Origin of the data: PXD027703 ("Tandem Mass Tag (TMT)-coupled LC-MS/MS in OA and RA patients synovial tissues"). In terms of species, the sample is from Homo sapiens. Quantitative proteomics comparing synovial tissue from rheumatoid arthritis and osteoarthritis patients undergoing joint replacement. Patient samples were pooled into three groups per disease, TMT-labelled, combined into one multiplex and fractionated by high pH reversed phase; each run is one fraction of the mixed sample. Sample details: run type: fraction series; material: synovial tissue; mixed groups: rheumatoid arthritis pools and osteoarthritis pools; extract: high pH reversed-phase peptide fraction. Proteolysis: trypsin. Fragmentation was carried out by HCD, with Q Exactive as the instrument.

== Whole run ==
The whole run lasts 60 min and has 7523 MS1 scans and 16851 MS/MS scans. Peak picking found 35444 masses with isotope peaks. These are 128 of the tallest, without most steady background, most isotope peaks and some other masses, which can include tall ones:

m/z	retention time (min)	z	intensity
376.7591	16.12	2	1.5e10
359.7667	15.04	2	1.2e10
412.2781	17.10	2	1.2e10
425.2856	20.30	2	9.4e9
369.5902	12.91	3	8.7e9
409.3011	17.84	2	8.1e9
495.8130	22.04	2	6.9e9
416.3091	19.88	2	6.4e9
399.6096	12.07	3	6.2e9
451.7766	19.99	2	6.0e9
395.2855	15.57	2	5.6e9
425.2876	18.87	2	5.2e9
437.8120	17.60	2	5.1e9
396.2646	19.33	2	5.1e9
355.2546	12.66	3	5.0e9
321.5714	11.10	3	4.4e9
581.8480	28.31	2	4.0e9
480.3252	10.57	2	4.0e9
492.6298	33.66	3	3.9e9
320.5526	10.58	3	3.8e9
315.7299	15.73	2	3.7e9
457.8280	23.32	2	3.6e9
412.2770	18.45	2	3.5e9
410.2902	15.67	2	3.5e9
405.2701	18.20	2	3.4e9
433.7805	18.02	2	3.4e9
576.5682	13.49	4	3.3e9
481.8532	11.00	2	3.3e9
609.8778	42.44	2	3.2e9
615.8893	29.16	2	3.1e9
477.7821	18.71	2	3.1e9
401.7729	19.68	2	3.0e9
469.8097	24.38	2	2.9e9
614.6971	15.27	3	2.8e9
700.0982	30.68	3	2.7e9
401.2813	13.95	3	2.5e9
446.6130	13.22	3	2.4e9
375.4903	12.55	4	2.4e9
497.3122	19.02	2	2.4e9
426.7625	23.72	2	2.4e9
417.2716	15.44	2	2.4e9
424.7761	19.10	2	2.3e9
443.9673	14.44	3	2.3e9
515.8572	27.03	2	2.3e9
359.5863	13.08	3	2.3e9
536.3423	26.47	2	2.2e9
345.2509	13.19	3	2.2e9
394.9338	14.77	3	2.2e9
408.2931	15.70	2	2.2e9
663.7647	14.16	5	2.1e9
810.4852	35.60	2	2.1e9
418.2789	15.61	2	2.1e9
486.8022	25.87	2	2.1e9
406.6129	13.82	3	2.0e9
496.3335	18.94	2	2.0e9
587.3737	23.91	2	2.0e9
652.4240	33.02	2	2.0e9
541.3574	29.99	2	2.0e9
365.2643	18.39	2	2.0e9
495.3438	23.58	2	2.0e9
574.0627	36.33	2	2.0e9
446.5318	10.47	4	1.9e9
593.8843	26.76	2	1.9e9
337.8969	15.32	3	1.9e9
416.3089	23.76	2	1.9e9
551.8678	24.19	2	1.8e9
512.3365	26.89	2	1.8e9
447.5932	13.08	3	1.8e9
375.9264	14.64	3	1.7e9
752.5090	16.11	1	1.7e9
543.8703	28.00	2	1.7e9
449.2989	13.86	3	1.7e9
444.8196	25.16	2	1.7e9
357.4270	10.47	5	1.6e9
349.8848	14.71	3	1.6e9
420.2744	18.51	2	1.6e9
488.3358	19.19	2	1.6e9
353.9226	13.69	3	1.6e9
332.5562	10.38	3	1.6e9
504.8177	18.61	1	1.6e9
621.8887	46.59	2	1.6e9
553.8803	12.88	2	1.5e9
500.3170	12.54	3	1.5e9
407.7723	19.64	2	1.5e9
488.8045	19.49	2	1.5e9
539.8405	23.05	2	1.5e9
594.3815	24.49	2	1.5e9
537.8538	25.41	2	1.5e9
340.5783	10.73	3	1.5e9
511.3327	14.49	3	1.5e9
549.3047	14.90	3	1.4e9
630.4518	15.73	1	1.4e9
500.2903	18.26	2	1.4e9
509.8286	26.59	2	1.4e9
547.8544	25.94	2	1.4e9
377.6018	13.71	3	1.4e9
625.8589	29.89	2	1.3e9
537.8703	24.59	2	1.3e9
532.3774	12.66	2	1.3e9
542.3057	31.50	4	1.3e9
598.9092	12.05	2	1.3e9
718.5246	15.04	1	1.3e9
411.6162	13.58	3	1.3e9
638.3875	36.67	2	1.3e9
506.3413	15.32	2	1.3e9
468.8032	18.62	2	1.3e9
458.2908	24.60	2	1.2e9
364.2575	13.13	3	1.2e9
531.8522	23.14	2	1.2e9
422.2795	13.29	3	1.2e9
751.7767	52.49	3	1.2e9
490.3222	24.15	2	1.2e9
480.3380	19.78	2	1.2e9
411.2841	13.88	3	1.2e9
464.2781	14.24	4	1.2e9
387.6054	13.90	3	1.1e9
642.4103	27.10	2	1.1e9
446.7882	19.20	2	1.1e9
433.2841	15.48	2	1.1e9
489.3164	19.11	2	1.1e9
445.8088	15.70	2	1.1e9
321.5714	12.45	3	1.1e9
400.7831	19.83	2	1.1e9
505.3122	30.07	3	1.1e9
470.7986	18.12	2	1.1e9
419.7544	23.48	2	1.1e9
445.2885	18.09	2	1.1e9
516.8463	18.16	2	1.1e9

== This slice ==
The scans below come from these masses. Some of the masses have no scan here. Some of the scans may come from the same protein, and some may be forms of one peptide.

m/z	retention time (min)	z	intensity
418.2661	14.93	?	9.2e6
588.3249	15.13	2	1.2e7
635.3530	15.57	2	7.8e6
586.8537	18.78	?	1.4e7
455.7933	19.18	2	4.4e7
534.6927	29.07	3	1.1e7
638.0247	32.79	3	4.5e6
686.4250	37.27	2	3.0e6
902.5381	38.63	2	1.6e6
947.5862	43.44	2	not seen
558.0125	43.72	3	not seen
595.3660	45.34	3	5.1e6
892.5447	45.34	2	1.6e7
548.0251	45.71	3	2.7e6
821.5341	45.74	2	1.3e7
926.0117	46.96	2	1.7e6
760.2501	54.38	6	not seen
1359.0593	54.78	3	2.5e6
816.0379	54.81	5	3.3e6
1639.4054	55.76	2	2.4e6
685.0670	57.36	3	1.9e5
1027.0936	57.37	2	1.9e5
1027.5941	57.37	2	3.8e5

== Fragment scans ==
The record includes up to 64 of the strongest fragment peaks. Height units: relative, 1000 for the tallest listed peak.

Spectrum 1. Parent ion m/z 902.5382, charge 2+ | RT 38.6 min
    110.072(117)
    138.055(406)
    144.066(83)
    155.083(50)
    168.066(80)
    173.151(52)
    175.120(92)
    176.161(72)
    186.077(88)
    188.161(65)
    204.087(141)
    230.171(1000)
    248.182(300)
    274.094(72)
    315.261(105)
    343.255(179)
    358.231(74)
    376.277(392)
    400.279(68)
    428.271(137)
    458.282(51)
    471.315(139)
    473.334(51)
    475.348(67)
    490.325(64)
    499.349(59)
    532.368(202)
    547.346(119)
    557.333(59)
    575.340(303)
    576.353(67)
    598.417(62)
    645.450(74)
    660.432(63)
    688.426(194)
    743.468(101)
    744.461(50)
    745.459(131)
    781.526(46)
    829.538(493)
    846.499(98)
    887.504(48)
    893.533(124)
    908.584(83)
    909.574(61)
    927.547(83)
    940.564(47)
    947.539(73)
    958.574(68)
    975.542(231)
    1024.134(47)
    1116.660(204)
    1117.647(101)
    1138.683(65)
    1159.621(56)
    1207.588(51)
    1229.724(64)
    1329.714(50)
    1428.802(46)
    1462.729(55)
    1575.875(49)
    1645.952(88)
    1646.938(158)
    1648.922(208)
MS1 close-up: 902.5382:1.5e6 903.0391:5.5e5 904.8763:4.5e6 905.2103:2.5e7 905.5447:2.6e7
Possible sequences:
1. [TMT6plex]-PTFIGTEPSLGVK[TMT6plex] (confidence 99%)
Fragment annotation: 230.171 [tag ion], 829.538 [y6], 376.277 [y1], 575.340 [b3], 975.542 [b7], 1116.660 [y9], 532.368 [y3], 688.426 [b4], 428.271 [b2], 745.459 [b5], 893.533 [prec-H2O²⁺], 547.346 [a3], 846.499 [b6], 645.450 [y4], 947.539 [a7], 958.574 [y7], 400.279 [a2], 475.348 [y2], 1229.724 [y10], 660.432 [a4], 557.333 [b3-H2O], 1159.621 [b9], 1329.714 [b11], 940.564 [y7-H2O], 1428.802 [b12]

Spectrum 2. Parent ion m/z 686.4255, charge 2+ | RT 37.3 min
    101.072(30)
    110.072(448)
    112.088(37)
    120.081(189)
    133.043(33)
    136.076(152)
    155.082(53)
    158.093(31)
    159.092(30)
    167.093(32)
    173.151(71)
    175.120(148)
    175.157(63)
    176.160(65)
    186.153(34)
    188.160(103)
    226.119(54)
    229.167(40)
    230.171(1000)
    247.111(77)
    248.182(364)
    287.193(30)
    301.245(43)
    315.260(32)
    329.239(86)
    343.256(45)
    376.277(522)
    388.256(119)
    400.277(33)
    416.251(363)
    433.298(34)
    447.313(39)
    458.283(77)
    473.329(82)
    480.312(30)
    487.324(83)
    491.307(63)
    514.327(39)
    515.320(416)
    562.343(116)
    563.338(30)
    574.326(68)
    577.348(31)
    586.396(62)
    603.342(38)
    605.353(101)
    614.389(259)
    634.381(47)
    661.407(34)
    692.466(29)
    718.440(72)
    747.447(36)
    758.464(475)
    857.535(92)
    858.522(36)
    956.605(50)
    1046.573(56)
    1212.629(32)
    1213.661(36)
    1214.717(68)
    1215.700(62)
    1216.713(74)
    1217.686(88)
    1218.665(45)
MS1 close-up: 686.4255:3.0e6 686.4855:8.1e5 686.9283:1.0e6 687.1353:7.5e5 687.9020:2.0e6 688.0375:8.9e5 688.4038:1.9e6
Possible sequences:
1. [TMT6plex]-WVVPVADK[TMT6plex] (confidence 99%)
Fragment annotation: 230.171 [tag ion], 376.277 [y1], 758.464 [y5], 515.320 [b2], 416.251 [b1], 614.389 [b3], 388.256 [a1], 562.343 [y3], 857.535 [y6], 487.324 [a2], 491.307 [y2], 586.396 [a3], 956.605 [y7], 661.407 [y4], 159.092 [immonium W]

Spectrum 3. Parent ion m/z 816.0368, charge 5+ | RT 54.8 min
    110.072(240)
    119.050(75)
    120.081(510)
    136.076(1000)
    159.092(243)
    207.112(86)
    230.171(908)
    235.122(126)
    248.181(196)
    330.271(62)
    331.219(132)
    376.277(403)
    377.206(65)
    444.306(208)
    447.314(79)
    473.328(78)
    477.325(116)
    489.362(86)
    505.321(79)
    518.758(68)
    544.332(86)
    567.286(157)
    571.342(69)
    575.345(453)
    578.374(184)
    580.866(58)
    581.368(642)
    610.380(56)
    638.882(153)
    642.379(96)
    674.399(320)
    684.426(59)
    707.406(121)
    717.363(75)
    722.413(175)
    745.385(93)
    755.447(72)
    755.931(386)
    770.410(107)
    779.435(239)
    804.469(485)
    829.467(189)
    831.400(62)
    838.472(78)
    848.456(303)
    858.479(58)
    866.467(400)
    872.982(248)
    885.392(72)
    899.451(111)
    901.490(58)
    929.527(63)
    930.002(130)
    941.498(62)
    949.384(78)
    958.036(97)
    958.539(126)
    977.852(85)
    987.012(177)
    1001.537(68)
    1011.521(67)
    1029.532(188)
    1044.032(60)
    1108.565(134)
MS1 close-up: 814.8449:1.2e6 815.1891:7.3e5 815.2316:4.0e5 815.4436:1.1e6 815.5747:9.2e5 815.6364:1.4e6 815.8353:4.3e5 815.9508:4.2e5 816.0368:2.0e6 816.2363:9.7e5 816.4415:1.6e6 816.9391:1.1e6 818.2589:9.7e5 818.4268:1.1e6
Possible sequences:
1. [TMT6plex]-TLMFGSYLDDEK[TMT6plex]NWGLSFYADK[TMT6plex]PETTK[TMT6plex] as its M+3 isotope (confidence 99%)
Fragment annotation: 136.076 [immonium Y], 230.171 [tag ion], 581.368 [y6²⁺], 120.081 [immonium F], 804.469 [y5], 575.345 [b3], 376.277 [y1], 866.467 [b6], 755.931 [y9²⁺], 674.399 [y8²⁺], 848.456 [b6-H2O], 872.982 [y11²⁺], 159.092 [immonium W], 779.435 [b5], 444.306 [b2], 829.467 [y10²⁺], 1029.532 [b7], 578.374 [y3], 987.012 [b13²⁺], 722.413 [b4], 638.882 [y7²⁺], 1108.565 [b15²⁺], 331.219 [b1], 958.539 [y13²⁺ isotope], 477.325 [y2], 958.036 [y13²⁺], 544.332 [internal ADK[TMT6plex]], 977.852 [y19³⁺], 838.472 [a6], 717.363 [internal DDEK[TMT6plex]], 1001.537 [a7], 1011.521 [b7-H2O], 929.527 [y12²⁺]

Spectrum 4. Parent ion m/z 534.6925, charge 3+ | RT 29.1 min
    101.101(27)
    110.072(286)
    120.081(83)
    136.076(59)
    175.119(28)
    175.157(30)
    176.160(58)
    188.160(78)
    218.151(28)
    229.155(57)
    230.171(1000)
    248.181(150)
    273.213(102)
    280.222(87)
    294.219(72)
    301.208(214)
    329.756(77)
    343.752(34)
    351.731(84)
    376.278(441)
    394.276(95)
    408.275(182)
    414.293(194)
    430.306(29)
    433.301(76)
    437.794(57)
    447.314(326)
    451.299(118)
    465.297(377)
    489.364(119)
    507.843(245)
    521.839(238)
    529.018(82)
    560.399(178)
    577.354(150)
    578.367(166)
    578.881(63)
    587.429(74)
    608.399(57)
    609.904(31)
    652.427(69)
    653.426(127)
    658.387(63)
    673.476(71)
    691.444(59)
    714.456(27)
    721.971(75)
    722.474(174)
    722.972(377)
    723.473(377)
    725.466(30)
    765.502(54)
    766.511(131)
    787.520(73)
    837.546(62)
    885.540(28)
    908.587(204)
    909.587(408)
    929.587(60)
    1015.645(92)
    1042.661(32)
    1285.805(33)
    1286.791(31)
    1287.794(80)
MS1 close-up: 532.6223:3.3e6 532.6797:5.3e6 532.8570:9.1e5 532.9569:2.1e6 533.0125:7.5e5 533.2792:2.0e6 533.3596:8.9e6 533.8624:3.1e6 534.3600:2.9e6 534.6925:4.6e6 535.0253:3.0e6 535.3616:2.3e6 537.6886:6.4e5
Possible sequences:
1. [TMT6plex]-K[TMT6plex]VENLIAK[TMT6plex] (confidence 99%)
Fragment annotation: 230.171 [tag ion], 376.278 [y1], 465.297 [b4²⁺], 447.314 [y2], 521.839 [b5²⁺], 408.275 [b3²⁺], 560.399 [y3], 1015.645 [y7], 529.018 [prec-NH3³⁺], 587.429 [b1], 787.520 [y5], 294.219 [b1²⁺], 673.476 [y4], 929.587 [b4], 343.752 [b2²⁺], 1042.661 [b5]

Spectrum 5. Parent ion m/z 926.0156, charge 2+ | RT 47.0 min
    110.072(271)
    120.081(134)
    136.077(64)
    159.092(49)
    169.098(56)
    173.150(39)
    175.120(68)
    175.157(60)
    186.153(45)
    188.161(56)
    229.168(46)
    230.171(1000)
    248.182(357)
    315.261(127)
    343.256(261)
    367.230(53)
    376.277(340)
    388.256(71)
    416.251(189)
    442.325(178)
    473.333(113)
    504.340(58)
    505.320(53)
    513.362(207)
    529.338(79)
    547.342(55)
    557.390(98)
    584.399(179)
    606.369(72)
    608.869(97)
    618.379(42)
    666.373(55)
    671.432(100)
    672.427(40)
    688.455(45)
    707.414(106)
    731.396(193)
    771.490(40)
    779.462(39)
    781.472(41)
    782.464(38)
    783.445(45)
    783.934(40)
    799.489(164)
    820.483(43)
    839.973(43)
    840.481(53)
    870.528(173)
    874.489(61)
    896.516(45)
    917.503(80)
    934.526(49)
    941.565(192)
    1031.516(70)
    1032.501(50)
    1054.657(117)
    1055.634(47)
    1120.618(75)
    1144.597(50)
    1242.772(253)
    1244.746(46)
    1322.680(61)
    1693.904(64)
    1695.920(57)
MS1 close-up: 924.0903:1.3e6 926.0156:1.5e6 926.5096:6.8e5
Possible sequences:
1. [TMT6plex]-WISDWNLTTEK[TMT6plex] (confidence 90%)
Fragment annotation: 230.171 [tag ion], 376.277 [y1], 731.396 [b4], 416.251 [b1], 707.414 [y4], 917.503 [prec-NH3²⁺], 529.338 [b2], 1120.618 [y7], 606.369 [y3], 388.256 [a1], 1031.516 [b6], 1322.680 [y9], 505.320 [y2], 1144.597 [b7], 159.092 [immonium W], 934.526 [y6], 820.483 [y5]

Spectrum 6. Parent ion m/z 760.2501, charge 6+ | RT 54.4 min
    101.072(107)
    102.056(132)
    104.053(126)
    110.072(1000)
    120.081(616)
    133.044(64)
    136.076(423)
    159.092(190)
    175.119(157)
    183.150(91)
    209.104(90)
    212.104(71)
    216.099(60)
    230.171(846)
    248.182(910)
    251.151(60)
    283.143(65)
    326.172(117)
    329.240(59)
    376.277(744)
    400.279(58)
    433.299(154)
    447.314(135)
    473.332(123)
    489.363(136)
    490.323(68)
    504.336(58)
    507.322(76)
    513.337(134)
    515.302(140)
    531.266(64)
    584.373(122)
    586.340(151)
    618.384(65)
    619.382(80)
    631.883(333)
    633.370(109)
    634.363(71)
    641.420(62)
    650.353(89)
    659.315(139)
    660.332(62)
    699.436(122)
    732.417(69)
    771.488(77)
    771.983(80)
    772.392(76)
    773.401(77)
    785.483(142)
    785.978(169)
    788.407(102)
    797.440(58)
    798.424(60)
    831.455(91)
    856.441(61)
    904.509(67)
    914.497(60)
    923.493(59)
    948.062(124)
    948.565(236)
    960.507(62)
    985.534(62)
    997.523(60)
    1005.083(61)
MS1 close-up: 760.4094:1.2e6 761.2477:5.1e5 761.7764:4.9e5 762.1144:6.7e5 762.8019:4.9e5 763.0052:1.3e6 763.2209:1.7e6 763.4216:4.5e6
Possible sequences: no reliable match

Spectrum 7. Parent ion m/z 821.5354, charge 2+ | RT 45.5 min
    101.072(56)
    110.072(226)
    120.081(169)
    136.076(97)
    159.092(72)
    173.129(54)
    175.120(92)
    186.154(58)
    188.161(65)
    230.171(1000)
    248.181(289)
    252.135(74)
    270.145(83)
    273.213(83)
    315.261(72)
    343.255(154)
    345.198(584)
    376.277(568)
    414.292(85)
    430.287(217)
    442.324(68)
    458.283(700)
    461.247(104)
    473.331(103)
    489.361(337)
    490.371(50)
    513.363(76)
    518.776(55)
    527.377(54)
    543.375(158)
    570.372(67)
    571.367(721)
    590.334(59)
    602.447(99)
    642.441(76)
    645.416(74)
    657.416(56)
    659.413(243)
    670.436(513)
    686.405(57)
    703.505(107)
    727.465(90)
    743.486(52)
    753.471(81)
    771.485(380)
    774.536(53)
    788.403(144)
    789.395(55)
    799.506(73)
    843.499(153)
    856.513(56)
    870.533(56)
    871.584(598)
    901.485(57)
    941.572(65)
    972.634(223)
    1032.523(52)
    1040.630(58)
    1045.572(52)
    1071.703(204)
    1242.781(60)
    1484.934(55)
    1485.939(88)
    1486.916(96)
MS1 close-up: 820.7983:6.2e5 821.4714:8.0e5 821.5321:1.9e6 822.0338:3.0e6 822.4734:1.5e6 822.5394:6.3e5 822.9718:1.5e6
Possible sequences:
1. [TMT6plex]-DLIVTPATILK[TMT6plex] (confidence 99%)
Fragment annotation: 230.171 [tag ion], 571.367 [b3], 458.283 [b2], 871.584 [y6], 345.198 [b1], 376.277 [y1], 670.436 [b4], 771.485 [b5], 489.361 [y2], 972.634 [y7], 430.287 [a2], 1071.703 [y8], 543.375 [a3], 602.447 [y3], 270.145 [internal TPA], 753.471 [b5-H2O], 642.441 [a4], 252.135 [internal TPA-H2O], 1040.630 [b8], 774.536 [y5], 743.486 [a5]

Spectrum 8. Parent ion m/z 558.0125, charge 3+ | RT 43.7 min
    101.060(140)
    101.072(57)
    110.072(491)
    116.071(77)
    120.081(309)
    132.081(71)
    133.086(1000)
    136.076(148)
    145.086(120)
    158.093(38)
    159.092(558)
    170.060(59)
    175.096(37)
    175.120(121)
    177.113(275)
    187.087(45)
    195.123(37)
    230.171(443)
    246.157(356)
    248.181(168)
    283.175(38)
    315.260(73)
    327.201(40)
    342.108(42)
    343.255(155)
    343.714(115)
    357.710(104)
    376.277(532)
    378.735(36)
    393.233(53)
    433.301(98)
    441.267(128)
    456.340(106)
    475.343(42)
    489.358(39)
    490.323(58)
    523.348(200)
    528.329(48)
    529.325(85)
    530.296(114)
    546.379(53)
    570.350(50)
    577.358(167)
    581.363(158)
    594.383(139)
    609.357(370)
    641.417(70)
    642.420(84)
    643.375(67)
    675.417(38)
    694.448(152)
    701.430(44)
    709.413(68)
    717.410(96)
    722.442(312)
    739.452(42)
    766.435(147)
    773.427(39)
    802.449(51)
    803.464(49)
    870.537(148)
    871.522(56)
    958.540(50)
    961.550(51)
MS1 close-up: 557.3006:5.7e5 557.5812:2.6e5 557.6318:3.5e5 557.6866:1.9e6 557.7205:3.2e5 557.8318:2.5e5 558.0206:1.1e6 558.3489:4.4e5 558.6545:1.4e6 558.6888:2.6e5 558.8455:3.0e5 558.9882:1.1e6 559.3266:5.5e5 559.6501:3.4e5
Possible sequences:
1. [TMT6plex]-YHLLLQELGK[TMT6plex] (confidence 99%)
Fragment annotation: 376.277 [y1], 110.072 [immonium H], 230.171 [tag ion], 136.076 [immonium Y], 530.296 [b2], 433.301 [y2], 643.375 [b3], 101.072 [immonium Q], 546.379 [y3], 393.233 [b1], 675.417 [y4], 378.735 [b4²⁺]

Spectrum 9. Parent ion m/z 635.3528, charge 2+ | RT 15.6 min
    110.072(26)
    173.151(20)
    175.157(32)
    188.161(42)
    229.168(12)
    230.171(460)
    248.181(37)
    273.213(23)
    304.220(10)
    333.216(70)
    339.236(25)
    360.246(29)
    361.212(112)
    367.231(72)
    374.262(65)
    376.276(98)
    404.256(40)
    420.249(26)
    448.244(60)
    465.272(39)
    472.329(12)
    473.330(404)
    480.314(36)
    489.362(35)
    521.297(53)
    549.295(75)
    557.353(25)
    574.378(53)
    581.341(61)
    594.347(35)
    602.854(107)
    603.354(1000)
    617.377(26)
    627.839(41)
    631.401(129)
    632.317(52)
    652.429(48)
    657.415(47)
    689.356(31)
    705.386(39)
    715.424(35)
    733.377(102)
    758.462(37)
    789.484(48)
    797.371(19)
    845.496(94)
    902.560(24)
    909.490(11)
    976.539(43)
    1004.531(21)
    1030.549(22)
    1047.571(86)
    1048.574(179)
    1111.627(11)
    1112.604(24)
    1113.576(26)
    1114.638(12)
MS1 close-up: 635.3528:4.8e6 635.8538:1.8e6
Possible sequences:
1. [TMT6plex]-MSTM[Oxidation]TPK[TMT6plex] (confidence 99%)
Fragment annotation: 603.354 [prec-CH4SO²⁺], 230.171 [tag ion], 473.330 [y2], 361.212 [b1], 733.377 [b5-CH4SO], 376.276 [y1], 845.496 [y6-CH4SO], 549.295 [b3], 333.216 [a1], 448.244 [b2], 521.297 [a3], 574.378 [y3], 657.415 [y4-CH4SO], 758.462 [y5-CH4SO], 420.249 [a2], 557.353 [y3-NH3], 797.371 [b5], 909.490 [y6]

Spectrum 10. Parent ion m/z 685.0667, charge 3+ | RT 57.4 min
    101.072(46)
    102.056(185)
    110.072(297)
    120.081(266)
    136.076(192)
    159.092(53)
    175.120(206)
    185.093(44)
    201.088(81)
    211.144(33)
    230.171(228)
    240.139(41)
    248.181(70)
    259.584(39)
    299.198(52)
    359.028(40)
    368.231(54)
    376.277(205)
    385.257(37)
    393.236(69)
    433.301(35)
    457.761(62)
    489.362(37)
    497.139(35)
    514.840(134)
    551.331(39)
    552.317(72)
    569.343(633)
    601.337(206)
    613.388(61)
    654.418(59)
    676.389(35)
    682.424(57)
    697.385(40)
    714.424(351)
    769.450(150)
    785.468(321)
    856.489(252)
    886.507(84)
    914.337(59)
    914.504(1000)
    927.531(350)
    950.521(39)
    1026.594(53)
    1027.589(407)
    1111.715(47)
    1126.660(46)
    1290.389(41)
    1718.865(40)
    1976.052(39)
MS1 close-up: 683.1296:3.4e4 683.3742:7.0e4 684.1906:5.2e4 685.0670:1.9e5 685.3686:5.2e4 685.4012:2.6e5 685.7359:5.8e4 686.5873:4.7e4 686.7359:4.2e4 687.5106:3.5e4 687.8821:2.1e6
Possible sequences:
1. [TMT6plex]-LEEIAELVASSLPSPLR (confidence 99%)
Fragment annotation: 914.504 [b6], 569.343 [y5], 1027.589 [b7], 714.424 [b4], 927.531 [y9], 785.468 [b5], 856.489 [y8], 230.171 [tag ion], 175.120 [y1], 601.337 [b3], 102.056 [immonium E], 769.450 [y7], 886.507 [a6], 201.088 [internal AE], 552.317 [y5-NH3], 682.424 [y6], 368.231 [y3-NH3], 1026.594 [y10], 1126.660 [b8], 185.093 [internal PS], 551.331 [y5-H2O], 385.257 [y3], 211.144 [internal LP]

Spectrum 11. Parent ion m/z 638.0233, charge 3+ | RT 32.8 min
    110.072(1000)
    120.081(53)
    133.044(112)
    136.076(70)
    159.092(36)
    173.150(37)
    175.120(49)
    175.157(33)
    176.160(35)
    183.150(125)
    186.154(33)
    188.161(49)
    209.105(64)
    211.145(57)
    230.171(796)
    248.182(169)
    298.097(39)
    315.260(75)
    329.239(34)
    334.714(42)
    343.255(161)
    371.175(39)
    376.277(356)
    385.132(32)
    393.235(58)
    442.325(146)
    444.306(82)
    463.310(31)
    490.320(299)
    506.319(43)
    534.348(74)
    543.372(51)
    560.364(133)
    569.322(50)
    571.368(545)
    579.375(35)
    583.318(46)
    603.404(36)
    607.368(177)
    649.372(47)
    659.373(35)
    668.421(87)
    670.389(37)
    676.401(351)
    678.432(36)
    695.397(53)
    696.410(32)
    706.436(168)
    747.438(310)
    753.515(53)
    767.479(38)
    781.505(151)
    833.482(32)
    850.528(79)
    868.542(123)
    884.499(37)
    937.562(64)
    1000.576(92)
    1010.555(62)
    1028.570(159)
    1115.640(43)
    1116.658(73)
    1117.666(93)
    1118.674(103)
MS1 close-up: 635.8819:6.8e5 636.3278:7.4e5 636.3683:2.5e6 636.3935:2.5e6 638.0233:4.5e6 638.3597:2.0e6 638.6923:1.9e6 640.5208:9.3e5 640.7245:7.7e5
Possible sequences:
1. [TMT6plex]-LVEPISC[Carbamidomethyl]HAWNK[TMT6plex] (confidence 99%)
Fragment annotation: 110.072 [immonium H], 230.171 [tag ion], 571.368 [b3], 376.277 [y1], 676.401 [y3], 747.438 [y4], 490.320 [y2], 343.255 [b1], 1028.570 [b7], 781.505 [b5], 442.325 [b2], 183.150 [internal PI-CO], 868.542 [b6], 133.044 [immonium C(cam)], 1000.576 [a7], 668.421 [b4], 850.528 [b6-H2O], 315.260 [a1], 209.105 [internal HA], 1010.555 [b7-H2O], 211.145 [internal PI], 753.515 [a5], 543.372 [a3], 583.318 [b8²⁺], 298.097 [internal C[Carbamidomethyl]H], 884.499 [y5], 159.092 [immonium W], 659.373 [y3-NH3], 385.132 [internal SC[Carbamidomethyl]H]

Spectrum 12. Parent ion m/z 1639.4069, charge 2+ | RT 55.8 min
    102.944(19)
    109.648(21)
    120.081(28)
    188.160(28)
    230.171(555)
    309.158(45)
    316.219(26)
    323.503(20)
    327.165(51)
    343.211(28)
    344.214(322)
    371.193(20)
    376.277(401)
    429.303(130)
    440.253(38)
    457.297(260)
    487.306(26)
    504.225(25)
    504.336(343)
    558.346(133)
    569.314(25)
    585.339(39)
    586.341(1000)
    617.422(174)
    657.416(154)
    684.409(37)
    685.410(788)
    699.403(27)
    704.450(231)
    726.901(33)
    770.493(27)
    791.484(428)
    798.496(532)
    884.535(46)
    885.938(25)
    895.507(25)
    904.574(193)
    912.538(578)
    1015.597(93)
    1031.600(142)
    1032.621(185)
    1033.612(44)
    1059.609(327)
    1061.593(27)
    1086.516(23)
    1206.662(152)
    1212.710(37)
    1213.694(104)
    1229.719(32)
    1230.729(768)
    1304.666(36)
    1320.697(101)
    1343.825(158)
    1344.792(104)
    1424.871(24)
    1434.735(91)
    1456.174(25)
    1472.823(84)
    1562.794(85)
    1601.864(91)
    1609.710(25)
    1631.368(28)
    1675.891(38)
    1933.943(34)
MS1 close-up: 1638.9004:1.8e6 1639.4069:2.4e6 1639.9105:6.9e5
Possible sequences:
1. [TMT6plex]-NLEVLNFFNNQIEELPTQISSLQK[TMT6plex] as its M+1 isotope (confidence 99%)
Fragment annotation: 586.341 [b3], 685.410 [b4], 1230.729 [y9], 912.538 [b6], 230.171 [tag ion], 798.496 [b5], 791.484 [y5], 376.277 [y1], 504.336 [y2], 1059.609 [b7], 344.214 [b1], 457.297 [b2], 704.450 [y4], 904.574 [y6], 1032.621 [y7], 617.422 [y3], 1343.825 [y10], 657.416 [a4], 1206.662 [b8], 558.346 [a3], 429.303 [a2], 1213.694 [y9-NH3], 1320.697 [b9], 1015.597 [y7-NH3], 1601.864 [y12], 1434.735 [b10], 1562.794 [b11], 327.165 [internal PTQ], 309.158 [internal PTQ-H2O], 1675.891 [b12], 440.253 [internal LPTQ], 1212.710 [y9-H2O], 120.081 [immonium F], 487.306 [y2-NH3], 316.219 [a1], 895.507 [b6-NH3], 569.314 [b3-NH3], 504.225 [internal FNNQ], 371.193 [internal QIE]

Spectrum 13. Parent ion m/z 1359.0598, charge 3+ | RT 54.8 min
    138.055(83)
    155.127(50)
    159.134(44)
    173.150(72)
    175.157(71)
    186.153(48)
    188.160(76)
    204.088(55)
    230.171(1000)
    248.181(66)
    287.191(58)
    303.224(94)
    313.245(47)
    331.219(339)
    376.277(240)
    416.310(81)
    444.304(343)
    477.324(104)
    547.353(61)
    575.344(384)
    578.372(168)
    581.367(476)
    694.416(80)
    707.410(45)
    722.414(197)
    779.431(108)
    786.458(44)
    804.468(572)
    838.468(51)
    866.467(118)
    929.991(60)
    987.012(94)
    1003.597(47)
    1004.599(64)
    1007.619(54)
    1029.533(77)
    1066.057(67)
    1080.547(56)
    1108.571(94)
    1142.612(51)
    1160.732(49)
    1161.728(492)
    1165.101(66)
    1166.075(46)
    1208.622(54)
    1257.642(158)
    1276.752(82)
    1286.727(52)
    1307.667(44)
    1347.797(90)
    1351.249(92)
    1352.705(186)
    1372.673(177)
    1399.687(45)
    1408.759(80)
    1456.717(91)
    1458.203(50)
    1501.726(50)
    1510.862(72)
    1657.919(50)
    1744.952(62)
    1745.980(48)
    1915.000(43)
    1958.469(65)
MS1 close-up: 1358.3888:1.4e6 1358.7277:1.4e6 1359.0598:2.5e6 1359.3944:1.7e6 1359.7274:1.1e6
Possible sequences:
1. [TMT6plex]-TLMFGSYLDDEK[TMT6plex]NWGLSFYADK[TMT6plex]PETTK[TMT6plex] as its M+2 isotope (confidence 99%)
Fragment annotation: 230.171 [tag ion], 804.468 [y5], 1161.728 [y6], 581.367 [y6²⁺], 575.344 [b3], 444.304 [b2], 331.219 [b1], 376.277 [y1], 722.414 [b4], 1352.705 [prec-NH3³⁺], 1372.673 [b10], 578.372 [y3], 1257.642 [b9], 866.467 [b6], 779.431 [b5], 477.324 [y2], 303.224 [a1], 987.012 [b13²⁺], 1108.571 [b15²⁺], 1351.249 [y17²⁺], 1456.717 [b21²⁺], 1347.797 [y8], 1276.752 [y7], 416.310 [a2], 694.416 [a4], 1408.759 [y18²⁺], 1029.533 [b7], 1510.862 [y9], 1165.101 [b16²⁺], 1744.952 [y11], 547.353 [a3], 929.991 [b12²⁺], 1208.622 [b17²⁺], 1286.727 [y16²⁺], 1142.612 [b8], 838.468 [a6], 1657.919 [y10], 1501.726 [b11], 707.410 [y4], 786.458 [y5-H2O]

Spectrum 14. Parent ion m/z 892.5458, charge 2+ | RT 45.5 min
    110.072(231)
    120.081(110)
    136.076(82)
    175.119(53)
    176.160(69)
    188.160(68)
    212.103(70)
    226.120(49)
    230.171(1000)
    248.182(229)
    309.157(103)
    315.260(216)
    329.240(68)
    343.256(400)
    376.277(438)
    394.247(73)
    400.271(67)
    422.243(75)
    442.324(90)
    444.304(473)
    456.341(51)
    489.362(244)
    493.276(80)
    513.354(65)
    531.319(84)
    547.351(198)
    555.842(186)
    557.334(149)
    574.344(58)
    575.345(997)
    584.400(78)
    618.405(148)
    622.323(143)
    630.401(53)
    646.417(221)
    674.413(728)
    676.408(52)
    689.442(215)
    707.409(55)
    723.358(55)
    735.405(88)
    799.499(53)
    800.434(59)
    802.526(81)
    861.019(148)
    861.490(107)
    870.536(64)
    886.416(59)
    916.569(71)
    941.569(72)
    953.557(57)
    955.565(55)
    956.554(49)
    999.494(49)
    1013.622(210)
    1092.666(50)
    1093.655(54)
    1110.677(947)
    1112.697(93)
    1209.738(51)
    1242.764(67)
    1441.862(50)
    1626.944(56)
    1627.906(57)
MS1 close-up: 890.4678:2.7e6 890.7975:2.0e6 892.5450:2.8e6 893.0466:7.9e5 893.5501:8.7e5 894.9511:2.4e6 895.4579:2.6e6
Possible sequences:
1. [TMT6plex]-LTMVPPNIAELK[TMT6plex] (confidence 99%)
Fragment annotation: 230.171 [tag ion], 575.345 [b3], 1110.677 [y8], 674.413 [b4], 444.304 [b2], 376.277 [y1], 343.256 [b1], 489.362 [y2], 646.417 [a4], 315.260 [a1], 689.442 [y4], 1013.622 [y7], 547.351 [a3], 555.842 [y8²⁺], 557.334 [b3-H2O], 618.405 [y3], 622.323 [internal PPNIAE], 309.157 [internal PPN], 802.526 [y5], 493.276 [internal PPNIA], 422.243 [internal PPNI], 916.569 [y6], 212.103 [internal PN], 1093.655 [y8-NH3], 1209.738 [y9], 1092.666 [y8-H2O]

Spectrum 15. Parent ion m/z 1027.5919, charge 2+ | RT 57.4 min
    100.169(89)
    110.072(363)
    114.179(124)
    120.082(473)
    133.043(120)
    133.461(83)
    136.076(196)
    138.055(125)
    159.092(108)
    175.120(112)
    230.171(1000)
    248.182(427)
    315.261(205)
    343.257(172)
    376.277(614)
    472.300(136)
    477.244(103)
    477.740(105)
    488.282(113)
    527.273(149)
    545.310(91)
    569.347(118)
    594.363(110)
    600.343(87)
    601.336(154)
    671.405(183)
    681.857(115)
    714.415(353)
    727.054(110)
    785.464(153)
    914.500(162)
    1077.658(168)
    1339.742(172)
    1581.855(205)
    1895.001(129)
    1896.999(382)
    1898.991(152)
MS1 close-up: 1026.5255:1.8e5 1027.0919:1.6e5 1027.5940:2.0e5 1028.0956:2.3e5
Possible sequences:
1. [TMT6plex]-LEEIAELVASSLPSPLR as its M+1 isotope (confidence 99%)
Fragment annotation: 230.171 [tag ion], 714.415 [b4], 315.261 [a1], 1581.855 [y15], 1339.742 [y13], 343.257 [b1], 914.500 [b6], 601.336 [b3], 785.464 [b5], 472.300 [b2], 569.347 [y5], 175.120 [y1]

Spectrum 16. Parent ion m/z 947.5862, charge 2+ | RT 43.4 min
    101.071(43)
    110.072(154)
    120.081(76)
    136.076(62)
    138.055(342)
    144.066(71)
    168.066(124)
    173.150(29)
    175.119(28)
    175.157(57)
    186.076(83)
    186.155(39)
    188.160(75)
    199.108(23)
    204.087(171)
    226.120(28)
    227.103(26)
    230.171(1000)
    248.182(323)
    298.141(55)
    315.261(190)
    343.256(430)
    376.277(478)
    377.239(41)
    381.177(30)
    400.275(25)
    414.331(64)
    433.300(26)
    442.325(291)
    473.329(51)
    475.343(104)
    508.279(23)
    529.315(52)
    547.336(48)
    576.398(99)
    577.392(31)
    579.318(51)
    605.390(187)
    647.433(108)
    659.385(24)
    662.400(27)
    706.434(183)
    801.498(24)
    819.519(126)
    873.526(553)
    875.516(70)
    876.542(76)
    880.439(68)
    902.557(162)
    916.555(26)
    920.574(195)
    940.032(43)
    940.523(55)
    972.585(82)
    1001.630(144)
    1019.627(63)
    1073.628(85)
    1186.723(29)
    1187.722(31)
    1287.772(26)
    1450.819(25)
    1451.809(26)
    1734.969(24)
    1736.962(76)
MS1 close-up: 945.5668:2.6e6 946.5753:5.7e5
Possible sequences:
1. [TMT6plex]-LVYTLTVPEATVK[TMT6plex] as its M+2 isotope (confidence 99%)
Fragment annotation: 230.171 [tag ion], 873.526 [y6], 376.277 [y1], 343.256 [b1], 442.325 [b2], 920.574 [b6], 315.261 [a1], 605.390 [b3], 706.434 [b4], 902.557 [b6-H2O], 1001.630 [b7-H2O], 819.519 [b5], 647.433 [y4], 475.343 [y2], 576.398 [y3], 1073.628 [y8], 972.585 [y7], 414.331 [a2], 1019.627 [b7], 136.076 [immonium Y], 298.141 [internal PEA], 577.392 [a3], 1187.722 [y9 isotope], 1186.723 [y9], 1287.772 [y10], 227.103 [internal PE], 1450.819 [y11], 801.498 [b5-H2O], 199.108 [internal PE-CO]

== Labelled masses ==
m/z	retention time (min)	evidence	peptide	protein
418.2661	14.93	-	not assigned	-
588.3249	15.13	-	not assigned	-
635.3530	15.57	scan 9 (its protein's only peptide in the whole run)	[TMT6plex]-MSTM[Oxidation]TPK[TMT6plex]	TMED2 (rests on one peptide)
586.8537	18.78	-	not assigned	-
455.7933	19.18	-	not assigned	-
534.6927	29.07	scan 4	[TMT6plex]-K[TMT6plex]VENLIAK[TMT6plex]	LAMB1
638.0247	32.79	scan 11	[TMT6plex]-LVEPISC[Carbamidomethyl]HAWNK[TMT6plex]	ARPC1B
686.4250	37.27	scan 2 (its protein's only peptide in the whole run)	[TMT6plex]-WVVPVADK[TMT6plex]	EPS15L1 (rests on one peptide)
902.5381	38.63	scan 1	[TMT6plex]-PTFIGTEPSLGVK[TMT6plex]	BCAT1
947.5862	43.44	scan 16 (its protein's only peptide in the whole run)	[TMT6plex]-LVYTLTVPEATVK[TMT6plex] as its M+2 isotope	PDGFRA (rests on one peptide)
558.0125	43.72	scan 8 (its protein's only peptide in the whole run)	[TMT6plex]-YHLLLQELGK[TMT6plex]	PLEKHG2 (rests on one peptide)
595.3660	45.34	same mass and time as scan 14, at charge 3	[TMT6plex]-LTMVPPNIAELK[TMT6plex]	RSU1
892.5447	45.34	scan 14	[TMT6plex]-LTMVPPNIAELK[TMT6plex]	RSU1
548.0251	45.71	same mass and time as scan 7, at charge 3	[TMT6plex]-DLIVTPATILK[TMT6plex]	BCAT1
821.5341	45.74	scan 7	[TMT6plex]-DLIVTPATILK[TMT6plex]	BCAT1
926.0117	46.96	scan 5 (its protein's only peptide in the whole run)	[TMT6plex]-WISDWNLTTEK[TMT6plex]	EIF3M (rests on one peptide)
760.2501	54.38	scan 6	not assigned	-
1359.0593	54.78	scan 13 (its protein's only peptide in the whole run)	[TMT6plex]-TLMFGSYLDDEK[TMT6plex]NWGLSFYADK[TMT6plex]PETTK[TMT6plex] as its M+2 isotope	ORM2 (rests on one peptide)
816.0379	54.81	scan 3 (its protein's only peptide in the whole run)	[TMT6plex]-TLMFGSYLDDEK[TMT6plex]NWGLSFYADK[TMT6plex]PETTK[TMT6plex] as its M+3 isotope	ORM2 (rests on one peptide)
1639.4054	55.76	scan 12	[TMT6plex]-NLEVLNFFNNQIEELPTQISSLQK[TMT6plex] as its M+1 isotope	RSU1
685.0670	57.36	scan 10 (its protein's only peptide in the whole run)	[TMT6plex]-LEEIAELVASSLPSPLR	PPP4R3A (rests on one peptide)
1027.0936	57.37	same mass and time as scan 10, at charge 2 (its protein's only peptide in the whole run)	[TMT6plex]-LEEIAELVASSLPSPLR	PPP4R3A (rests on one peptide)
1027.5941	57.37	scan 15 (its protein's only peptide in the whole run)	[TMT6plex]-LEEIAELVASSLPSPLR as its M+1 isotope	PPP4R3A (rests on one peptide)

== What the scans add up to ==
- Scans 1 and 7: 2 peptides of Branched-chain-amino-acid aminotransferase, cytosolic (BCAT1, P54687). These scans cover residues 29-39 and 164-176 of its 386 residues.
- Scans 12 and 14: 2 peptides of Ras suppressor protein 1 (RSU1, Q15404). These scans cover residues 52-87 of its 277 residues.